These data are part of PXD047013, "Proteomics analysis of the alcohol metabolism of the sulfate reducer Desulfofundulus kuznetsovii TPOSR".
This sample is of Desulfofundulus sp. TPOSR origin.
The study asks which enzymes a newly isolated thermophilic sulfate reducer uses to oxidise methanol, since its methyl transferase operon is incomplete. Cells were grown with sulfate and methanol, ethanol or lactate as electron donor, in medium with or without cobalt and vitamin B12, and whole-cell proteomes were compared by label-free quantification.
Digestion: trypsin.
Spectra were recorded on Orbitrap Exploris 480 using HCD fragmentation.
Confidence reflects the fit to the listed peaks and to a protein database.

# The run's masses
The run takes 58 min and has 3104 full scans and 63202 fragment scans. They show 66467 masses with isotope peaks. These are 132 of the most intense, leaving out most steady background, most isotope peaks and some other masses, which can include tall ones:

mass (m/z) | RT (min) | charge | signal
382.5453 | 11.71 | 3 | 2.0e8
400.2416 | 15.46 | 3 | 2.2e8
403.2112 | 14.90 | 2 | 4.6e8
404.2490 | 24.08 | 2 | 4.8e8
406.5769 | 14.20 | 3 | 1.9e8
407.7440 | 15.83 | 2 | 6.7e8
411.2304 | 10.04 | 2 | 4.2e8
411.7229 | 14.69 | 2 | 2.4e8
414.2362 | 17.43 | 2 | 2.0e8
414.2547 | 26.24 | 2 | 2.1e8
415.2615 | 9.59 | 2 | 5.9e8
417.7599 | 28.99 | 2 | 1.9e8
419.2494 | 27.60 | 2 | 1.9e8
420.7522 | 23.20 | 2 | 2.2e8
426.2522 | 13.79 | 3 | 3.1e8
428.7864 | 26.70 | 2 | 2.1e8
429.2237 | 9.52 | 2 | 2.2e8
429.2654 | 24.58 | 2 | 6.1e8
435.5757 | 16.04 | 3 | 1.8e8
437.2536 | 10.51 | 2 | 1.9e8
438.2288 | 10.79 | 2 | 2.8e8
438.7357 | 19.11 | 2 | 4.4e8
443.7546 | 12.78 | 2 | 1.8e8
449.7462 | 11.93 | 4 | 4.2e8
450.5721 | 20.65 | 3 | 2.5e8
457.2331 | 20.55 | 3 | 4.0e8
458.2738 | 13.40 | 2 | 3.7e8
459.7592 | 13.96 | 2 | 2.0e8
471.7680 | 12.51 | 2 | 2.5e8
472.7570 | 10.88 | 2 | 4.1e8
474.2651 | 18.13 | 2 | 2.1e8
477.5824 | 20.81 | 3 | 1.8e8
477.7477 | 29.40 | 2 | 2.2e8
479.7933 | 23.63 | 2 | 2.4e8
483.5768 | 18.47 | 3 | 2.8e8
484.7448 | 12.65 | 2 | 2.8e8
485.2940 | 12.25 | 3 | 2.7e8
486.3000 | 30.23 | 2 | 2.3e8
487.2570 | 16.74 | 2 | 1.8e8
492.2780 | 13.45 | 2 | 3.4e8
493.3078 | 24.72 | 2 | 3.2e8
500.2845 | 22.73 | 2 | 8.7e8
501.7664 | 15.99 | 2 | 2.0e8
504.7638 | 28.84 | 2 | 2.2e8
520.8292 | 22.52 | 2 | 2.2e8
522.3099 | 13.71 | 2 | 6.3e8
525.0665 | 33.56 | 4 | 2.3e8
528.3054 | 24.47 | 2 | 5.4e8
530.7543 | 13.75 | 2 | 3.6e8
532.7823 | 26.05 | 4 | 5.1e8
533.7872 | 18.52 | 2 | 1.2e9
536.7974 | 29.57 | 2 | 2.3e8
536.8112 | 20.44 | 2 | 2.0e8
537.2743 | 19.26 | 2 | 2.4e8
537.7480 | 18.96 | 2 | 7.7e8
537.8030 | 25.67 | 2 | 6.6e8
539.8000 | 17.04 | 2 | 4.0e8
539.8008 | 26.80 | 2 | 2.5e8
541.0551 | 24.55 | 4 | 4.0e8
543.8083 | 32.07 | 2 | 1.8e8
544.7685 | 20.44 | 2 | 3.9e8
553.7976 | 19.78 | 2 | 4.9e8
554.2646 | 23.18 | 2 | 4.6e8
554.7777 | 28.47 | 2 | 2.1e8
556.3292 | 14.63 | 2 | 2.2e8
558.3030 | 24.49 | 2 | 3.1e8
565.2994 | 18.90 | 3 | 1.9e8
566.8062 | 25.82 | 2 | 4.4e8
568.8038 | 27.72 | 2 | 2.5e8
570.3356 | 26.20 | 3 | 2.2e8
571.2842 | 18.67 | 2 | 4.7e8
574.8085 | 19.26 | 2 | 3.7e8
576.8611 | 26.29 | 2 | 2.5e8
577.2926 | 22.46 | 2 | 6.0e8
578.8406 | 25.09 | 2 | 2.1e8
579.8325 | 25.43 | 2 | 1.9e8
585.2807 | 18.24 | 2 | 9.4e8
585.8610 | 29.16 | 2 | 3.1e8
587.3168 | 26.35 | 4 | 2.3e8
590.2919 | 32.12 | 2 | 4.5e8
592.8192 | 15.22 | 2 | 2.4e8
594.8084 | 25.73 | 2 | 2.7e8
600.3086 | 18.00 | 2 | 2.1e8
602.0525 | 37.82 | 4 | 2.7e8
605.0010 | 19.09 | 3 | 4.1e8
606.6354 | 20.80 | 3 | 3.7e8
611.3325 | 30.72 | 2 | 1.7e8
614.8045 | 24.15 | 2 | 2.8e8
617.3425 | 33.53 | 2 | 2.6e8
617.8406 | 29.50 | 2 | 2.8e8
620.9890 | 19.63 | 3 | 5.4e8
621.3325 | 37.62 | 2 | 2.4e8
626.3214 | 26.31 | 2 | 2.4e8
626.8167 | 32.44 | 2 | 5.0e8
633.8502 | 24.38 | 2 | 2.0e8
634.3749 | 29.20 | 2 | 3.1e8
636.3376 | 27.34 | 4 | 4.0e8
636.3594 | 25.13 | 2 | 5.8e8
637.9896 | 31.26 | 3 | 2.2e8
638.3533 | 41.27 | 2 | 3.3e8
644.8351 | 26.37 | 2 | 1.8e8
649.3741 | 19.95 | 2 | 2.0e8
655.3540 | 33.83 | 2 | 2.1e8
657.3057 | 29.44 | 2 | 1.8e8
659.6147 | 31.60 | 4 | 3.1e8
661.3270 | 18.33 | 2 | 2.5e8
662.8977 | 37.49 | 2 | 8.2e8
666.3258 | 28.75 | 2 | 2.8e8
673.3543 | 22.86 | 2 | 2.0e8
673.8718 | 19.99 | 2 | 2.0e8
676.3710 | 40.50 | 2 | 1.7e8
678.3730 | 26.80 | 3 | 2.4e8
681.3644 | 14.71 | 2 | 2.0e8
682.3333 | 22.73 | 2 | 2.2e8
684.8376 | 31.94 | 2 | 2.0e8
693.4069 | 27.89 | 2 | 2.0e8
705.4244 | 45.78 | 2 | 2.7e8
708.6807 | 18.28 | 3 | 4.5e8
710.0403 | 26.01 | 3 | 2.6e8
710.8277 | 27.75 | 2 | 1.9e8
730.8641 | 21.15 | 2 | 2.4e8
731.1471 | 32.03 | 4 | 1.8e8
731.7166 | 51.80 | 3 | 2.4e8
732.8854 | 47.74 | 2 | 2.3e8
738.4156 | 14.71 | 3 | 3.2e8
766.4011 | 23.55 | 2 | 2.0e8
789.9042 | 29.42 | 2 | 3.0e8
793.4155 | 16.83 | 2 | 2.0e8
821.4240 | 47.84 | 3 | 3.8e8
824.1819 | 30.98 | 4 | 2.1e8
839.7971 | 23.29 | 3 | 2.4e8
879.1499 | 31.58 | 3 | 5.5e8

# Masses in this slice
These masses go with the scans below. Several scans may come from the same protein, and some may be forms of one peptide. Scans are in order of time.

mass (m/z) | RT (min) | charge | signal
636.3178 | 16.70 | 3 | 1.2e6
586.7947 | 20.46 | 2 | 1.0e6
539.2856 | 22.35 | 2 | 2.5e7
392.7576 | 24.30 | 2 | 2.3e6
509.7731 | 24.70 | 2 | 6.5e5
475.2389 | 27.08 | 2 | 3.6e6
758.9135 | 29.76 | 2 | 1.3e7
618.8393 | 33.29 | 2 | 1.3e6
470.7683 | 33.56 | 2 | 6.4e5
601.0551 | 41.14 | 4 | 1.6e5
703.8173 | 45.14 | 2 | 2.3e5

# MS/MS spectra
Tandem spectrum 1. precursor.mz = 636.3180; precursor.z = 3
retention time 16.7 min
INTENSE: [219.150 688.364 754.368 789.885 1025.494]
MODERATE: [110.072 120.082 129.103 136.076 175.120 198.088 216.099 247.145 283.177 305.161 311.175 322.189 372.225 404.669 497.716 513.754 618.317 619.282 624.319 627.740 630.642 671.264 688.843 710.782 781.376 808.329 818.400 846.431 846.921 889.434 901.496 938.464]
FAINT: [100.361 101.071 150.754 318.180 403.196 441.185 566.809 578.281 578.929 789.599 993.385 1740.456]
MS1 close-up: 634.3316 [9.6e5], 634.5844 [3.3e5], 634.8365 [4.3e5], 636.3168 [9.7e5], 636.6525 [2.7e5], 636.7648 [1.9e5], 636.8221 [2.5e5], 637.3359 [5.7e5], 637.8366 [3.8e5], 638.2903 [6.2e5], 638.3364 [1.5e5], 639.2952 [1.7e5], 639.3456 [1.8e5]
Fragment annotation:
101.071,immonium Q
175.120,y(1)
198.088,b(3)-H2O
216.099,b(3)
311.175,b(4)-H2O
566.809,y(9)^2
624.319,y(10)^2
630.642,p-NH3^3
688.843,y(11)^2
754.368,y(12)^2
781.376,y(13)-NH3^2
789.885,y(13)^2
846.431,y(14)^2
Top candidate: GGTIAMEDEKLSQESRR 0.90
Protein: CRISPR-associated endonuclease Cas1 (cas1, A0A6N7IL46, Desulfofundulus thermobenzoicus)

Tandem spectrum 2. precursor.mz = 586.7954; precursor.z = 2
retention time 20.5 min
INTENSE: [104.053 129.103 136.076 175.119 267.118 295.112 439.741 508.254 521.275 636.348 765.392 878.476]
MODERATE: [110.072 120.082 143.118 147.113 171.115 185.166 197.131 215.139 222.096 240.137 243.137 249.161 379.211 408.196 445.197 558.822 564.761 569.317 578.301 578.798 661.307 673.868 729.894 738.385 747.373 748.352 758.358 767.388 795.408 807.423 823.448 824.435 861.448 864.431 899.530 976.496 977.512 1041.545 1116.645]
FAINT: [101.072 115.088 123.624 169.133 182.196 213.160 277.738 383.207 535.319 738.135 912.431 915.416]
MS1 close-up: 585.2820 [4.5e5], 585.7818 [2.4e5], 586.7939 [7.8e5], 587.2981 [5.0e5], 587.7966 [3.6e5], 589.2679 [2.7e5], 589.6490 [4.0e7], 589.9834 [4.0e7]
Fragment annotation:
104.053,immonium M
120.082,immonium F
136.076,immonium Y
175.119,y(1)
267.118,a(2)
295.112,b(2)
379.211,y(3)
408.196,b(3)
439.741,y(7)^2
508.254,y(4)
521.275,y(8)^2
636.348,y(5)
747.373,y(6)-H2O
765.392,y(6)
861.448,y(7)-NH3
878.476,y(7)
1041.545,y(8)
Top candidate: MYLEKEGFR 0.99
Protein: a variant or close relative of Stage 0 sporulation protein A homolog (SAMN02745219_00698, A0A1M6CIX3, Desulfofundulus thermosubterraneus)

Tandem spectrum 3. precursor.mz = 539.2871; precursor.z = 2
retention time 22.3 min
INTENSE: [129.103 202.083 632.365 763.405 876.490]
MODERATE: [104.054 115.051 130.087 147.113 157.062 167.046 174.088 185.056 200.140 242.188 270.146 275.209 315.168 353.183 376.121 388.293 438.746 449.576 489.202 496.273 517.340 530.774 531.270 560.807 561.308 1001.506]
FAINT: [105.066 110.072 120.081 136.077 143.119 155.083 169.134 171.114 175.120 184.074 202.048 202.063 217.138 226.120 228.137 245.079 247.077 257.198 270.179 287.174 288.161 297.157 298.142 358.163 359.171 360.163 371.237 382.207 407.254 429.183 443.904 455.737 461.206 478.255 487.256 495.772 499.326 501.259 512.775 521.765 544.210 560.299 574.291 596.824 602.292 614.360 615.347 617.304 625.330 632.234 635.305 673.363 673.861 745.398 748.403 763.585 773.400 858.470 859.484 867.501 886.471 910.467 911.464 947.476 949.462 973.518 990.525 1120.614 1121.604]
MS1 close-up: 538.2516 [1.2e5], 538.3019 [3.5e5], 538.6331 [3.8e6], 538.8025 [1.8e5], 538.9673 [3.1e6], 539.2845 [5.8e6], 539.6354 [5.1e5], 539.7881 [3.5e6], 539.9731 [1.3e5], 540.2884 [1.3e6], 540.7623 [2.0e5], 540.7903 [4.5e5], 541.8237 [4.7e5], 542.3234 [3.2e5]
Fragment annotation:
104.054,immonium M
129.103,y(1)-H2O
130.087,y(1)-NH3
147.113,y(1)
174.088,a(2)
184.074,b(2)-H2O
185.056,b(2)-NH3
200.140,int NL-CO
202.083,b(2)
228.137,int NL
242.188,int LK
245.079,int DE
247.077,int MD
257.198,y(2)-H2O
275.209,y(2)
287.174,a(3)
297.157,b(3)-H2O
298.142,b(3)-NH3
315.168,b(3)
358.163,int DEL
360.163,int LMD
376.121,int MDE
382.207,y(6)^2
388.293,y(3)
429.183,b(4)-NH3
438.746,y(7)^2
487.256,y(8)-NH3^2
489.202,int LMDE
495.772,y(8)^2
496.273,y(8)^2 iso1
499.326,y(4)-H2O
517.340,y(4)
530.774,p-NH3^2
544.210,b(5)-NH3
614.360,y(5)-H2O
632.365,y(5)
745.398,y(6)-H2O
763.405,y(6)
876.490,y(7)
990.525,y(8)
Top candidate: SNLMDELKK 0.99
Protein: Signal recognition particle receptor FtsY (ftsY, A0A1M6EKG7, Desulfofundulus thermosubterraneus)

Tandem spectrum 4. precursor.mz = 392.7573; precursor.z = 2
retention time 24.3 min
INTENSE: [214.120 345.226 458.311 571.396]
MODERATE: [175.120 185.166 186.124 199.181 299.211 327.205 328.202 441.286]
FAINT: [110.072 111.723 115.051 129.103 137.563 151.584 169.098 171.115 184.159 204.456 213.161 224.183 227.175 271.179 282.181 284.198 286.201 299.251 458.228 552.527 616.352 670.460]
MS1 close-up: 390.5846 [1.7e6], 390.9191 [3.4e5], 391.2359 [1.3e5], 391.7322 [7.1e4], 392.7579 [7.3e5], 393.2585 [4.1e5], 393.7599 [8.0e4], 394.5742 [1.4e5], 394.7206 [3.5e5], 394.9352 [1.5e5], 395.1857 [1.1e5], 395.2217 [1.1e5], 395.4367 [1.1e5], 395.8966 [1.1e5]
Fragment annotation:
115.051,b(2)
171.115,int IG
175.120,y(1)
185.166,int VI-CO
186.124,a(3)
199.181,int II-CO
213.161,int VI
214.120,b(3)
227.175,int II
271.179,y(2)-NH3
284.198,int IIG
286.201,y(5)^2
299.211,a(4)
327.205,b(4)
328.202,y(3)-NH3
345.226,y(3)
441.286,y(4)-NH3
458.311,y(4)
571.396,y(5)
670.460,y(6)
Top candidate: GGVIIGIR 0.99
Protein: a variant or close relative of Signal recognition particle receptor FtsY (ftsY, A0A1M6EKG7, Desulfofundulus thermosubterraneus)

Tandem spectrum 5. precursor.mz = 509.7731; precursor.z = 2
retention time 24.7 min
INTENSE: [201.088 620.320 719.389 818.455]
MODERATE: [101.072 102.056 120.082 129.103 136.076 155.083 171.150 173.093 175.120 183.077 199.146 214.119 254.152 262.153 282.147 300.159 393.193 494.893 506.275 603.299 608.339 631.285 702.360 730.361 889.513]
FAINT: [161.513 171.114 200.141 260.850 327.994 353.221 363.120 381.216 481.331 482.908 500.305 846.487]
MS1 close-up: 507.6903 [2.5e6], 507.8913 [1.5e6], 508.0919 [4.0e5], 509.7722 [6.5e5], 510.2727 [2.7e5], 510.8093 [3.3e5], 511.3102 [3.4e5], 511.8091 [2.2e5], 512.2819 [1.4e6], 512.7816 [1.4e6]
Fragment annotation:
102.056,a(1)
171.114,int AV
171.150,int VV-CO
173.093,a(2)
175.120,y(1)
183.077,b(2)-H2O
199.146,int VV
201.088,b(2)
214.119,int VN
262.153,y(2)
282.147,b(3)-H2O
300.159,b(3)
381.216,b(4)-H2O
393.193,y(3)
506.275,y(4)
603.299,y(5)-NH3
608.339,b(6)-H2O
620.320,y(5)
702.360,y(6)-NH3
719.389,y(6)
818.455,y(7)
Top candidate: EAVVNLMSR 0.99
Protein: Glycerol-3-phosphate dehydrogenase [NAD(P)+] (gpsA, A0A1M6HIE7, Desulfofundulus thermosubterraneus)

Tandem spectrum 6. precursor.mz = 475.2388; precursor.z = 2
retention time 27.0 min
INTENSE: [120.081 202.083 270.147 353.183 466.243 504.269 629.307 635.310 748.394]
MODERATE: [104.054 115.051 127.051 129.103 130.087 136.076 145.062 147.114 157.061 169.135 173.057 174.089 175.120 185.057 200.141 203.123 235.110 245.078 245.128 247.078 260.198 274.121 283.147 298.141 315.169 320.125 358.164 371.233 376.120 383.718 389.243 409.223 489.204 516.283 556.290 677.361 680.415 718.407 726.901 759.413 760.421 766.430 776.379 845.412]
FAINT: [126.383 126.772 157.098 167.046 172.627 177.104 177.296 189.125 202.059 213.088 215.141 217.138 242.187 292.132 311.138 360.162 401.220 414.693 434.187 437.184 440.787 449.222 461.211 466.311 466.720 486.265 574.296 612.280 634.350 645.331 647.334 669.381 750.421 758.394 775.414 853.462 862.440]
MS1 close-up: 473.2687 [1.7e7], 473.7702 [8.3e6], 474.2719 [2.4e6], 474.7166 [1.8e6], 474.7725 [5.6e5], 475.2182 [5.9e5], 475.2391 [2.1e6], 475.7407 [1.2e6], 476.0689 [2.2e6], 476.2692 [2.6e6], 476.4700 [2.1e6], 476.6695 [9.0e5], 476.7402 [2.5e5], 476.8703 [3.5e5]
Relative to scan 3, this peptide measures about 128.10 Da lighter. Recurring here: scan 3's b(2), b(3) and y(1). Shifted by that mass: scan 3's y(3) to 260.198 (y(2) here), y(4) to 389.243 (y(3) here), y(5) to 504.269 (y(4) here), y(6) to 635.310 (y(5) here), y(7) to 748.394 (y(6) here).
Fragment annotation:
104.054,immonium M
129.103,y(1)-H2O
130.087,y(1)-NH3
147.114,y(1)
174.089,a(2)
185.057,b(2)-NH3
202.083,b(2)
242.187,y(2)-H2O
260.198,y(2)
298.141,b(3)-NH3
315.169,b(3)
358.164,int DEL
360.162,int LMD
371.233,y(3)-H2O
376.120,int MDE
389.243,y(3)
489.204,int LMDE
504.269,y(4)
635.310,y(5)
748.394,y(6)
845.412,y(7)-NH3
862.440,y(7)
Top candidate: SNLMDELK 0.99
Protein: Signal recognition particle receptor FtsY (ftsY, A0A1M6EKG7, Desulfofundulus thermosubterraneus)
Probable second peptide in the scan: GDFYGFSR, 2+, precursor 474.72. Ions: b(2) 173.057, y(1) 175.120, b(3) 320.125, y(3) 409.223, y(4) 466.243, y(5) 629.307, y(6) 776.379

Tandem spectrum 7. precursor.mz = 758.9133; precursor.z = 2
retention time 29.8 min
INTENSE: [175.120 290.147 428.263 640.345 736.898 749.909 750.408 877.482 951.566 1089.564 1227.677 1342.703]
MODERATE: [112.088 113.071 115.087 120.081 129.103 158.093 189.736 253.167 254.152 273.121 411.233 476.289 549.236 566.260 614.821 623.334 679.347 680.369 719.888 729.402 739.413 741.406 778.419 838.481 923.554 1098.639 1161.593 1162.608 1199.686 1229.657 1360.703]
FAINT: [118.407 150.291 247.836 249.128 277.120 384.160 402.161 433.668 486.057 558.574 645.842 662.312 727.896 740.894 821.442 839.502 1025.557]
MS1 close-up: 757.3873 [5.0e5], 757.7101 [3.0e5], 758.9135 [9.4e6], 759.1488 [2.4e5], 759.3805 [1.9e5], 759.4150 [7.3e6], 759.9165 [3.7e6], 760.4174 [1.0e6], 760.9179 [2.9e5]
Fragment annotation:
112.088,immonium R-NH3
120.081,immonium F
158.093,y(1)-NH3
175.120,y(1)
254.152,b(3)-H2O
273.121,y(2)-NH3
277.120,int FE
290.147,y(2)
402.161,y(3)-NH3
411.233,b(4)-NH3
428.263,b(4)
476.289,b(9)^2
549.236,y(4)-NH3
566.260,y(4)
614.821,y(10)-NH3^2
623.334,y(10)^2
640.345,b(6)
662.312,y(5)-NH3
679.347,y(5)
739.413,b(7)
749.909,p-H2O^2
750.408,p-H2O^2 iso1
778.419,y(6)
838.481,b(8)
877.482,y(7)
951.566,b(9)
1089.564,y(9)
1098.639,b(10)
1199.686,a(11)
1227.677,b(11)
1342.703,b(12)
Top candidate: GTLRPDVVLFEDR 0.99
Protein: protein acetyllysine N-acetyltransferase (SAMN02745219_02950, A0A1M6KR03, Desulfofundulus thermosubterraneus)

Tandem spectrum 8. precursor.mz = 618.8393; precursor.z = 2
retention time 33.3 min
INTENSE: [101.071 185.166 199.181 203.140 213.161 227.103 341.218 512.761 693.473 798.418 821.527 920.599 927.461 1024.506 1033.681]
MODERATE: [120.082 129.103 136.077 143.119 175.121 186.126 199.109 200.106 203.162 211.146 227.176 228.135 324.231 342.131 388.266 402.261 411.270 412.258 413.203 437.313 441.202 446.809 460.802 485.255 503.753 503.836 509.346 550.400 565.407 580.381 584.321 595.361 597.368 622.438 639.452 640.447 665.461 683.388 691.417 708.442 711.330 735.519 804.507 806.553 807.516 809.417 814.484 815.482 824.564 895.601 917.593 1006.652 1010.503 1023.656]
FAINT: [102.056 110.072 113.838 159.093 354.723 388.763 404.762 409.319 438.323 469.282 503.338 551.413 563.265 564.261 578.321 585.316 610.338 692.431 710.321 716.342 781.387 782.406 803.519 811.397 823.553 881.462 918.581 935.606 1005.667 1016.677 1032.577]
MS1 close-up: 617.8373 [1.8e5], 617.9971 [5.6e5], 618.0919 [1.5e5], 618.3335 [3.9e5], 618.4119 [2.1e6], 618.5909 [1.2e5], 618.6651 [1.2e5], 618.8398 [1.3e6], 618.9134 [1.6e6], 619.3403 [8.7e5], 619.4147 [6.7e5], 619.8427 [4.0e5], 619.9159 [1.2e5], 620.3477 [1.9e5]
Fragment annotation:
102.056,immonium E
120.082,immonium F
136.077,immonium Y
175.121,y(1)
185.166,a(2)
213.161,b(2)
342.131,int PED
441.202,int VPED
485.255,y(3)
503.753,y(8)-H2O^2
512.761,y(8)^2
584.321,y(4)
683.388,y(5)
781.387,y(6)-NH3
798.418,y(6)
927.461,y(7)
1024.506,y(8)
Top candidate: LVPEDVVFYR 0.99
Protein: ATP-dependent dethiobiotin synthetase BioD (bioD, A0A1M6BRI4, Desulfofundulus thermosubterraneus)

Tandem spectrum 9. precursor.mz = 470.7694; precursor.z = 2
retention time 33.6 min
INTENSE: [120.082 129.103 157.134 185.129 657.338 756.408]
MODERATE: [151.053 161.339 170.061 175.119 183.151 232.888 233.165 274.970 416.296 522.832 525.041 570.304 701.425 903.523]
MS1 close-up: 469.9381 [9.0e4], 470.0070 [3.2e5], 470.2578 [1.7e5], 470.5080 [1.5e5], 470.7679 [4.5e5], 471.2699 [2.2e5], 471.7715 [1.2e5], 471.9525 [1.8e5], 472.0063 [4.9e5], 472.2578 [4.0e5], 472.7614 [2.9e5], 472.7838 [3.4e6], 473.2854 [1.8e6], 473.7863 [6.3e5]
Fragment annotation:
120.082,immonium F
157.134,a(2)
175.119,y(1)
185.129,b(2)
570.304,y(4)
657.338,y(5)
756.408,y(6)
Top candidate: AIVSFFTR 0.98
Protein: CRISPR-associated endonuclease Cas1 (cas1, A0A6N7IL46, Desulfofundulus thermobenzoicus)

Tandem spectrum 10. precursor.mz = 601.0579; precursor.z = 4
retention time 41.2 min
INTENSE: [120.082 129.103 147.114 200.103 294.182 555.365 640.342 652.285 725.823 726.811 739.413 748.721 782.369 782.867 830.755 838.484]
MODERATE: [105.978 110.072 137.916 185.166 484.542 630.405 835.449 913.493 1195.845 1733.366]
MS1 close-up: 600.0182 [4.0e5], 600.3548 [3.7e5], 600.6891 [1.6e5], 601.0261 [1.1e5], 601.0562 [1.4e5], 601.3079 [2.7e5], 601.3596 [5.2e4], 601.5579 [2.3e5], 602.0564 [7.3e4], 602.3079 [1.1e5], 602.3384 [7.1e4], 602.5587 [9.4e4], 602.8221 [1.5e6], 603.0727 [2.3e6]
Against scan 7, this peptide measures about 884.39 Da heavier. The peaks in common include that scan's b(6), b(7) and b(8).
Fragment annotation:
120.082,immonium F
129.103,y(1)-H2O
147.114,y(1)
294.182,y(2)
640.342,b(6)
652.285,y(10)^2
725.823,y(11)^2
739.413,b(7)
782.369,y(12)^2
782.867,y(12)^2 iso1
838.484,b(8)
Top candidate: GTLRPDVVLFEDRMSEDFFK 0.90
Protein: protein acetyllysine N-acetyltransferase (SAMN02745219_02950, A0A1M6KR03, Desulfofundulus thermosubterraneus)

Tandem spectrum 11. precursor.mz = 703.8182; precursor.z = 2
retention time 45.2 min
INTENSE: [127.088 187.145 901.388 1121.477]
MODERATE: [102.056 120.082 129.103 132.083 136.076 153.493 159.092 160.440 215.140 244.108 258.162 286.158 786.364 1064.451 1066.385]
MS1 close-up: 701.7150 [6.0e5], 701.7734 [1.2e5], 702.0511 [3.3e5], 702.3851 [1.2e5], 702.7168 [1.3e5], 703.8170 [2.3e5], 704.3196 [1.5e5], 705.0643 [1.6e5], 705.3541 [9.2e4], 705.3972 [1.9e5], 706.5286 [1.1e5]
Fragment annotation:
102.056,immonium E
120.082,immonium F
136.076,immonium Y
159.092,immonium W
244.108,int WG
258.162,a(2)
286.158,b(2)
786.364,y(6)
901.388,y(7)
1064.451,y(8)
1121.477,y(9)
Top candidate: VWGYDFFGEMR 0.90
Protein: Stage 0 sporulation protein A homolog (SAMN02745219_00698, A0A1M6CIX3, Desulfofundulus thermosubterraneus)

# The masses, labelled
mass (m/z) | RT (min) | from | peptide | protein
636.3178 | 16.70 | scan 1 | GGTIAMEDEKLSQESRR | cas1
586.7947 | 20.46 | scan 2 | MYLEKEGFR | a variant or close relative of Stage 0 sporulation protein A homolog (A0A1M6CIX3)
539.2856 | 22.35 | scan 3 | SNLMDELKK | ftsY
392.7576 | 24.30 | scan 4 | GGVIIGIR | a variant or close relative of ftsY
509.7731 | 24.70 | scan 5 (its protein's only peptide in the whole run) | EAVVNLMSR | gpsA (rests on one peptide)
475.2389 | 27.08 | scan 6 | SNLMDELK | ftsY
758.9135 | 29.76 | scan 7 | GTLRPDVVLFEDR | protein acetyllysine N-acetyltransferase (A0A1M6KR03)
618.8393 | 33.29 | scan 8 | LVPEDVVFYR | bioD
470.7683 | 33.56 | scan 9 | AIVSFFTR | cas1
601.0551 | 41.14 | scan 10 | GTLRPDVVLFEDRMSEDFFK | protein acetyllysine N-acetyltransferase (A0A1M6KR03)
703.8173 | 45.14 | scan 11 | VWGYDFFGEMR | Stage 0 sporulation protein A homolog (A0A1M6CIX3)

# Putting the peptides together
- Scans 1 and 9: 2 peptides of CRISPR-associated endonuclease Cas1 (cas1, A0A6N7IL46, Desulfofundulus thermobenzoicus). These scans cover residues 261-285 of its 336 residues.
- Scans 2 and 11: 2 peptides of Stage 0 sporulation protein A homolog (SAMN02745219_00698, A0A1M6CIX3, Desulfofundulus thermosubterraneus) or of its close relatives.
- Scans 3, 4 and 6: 3 peptides of Signal recognition particle receptor FtsY (ftsY, A0A1M6EKG7, Desulfofundulus thermosubterraneus) or of its close relatives.
- Scans 7 and 10: 2 peptides of protein acetyllysine N-acetyltransferase (SAMN02745219_02950, A0A1M6KR03, Desulfofundulus thermosubterraneus). These scans cover residues 117-136 of its 209 residues.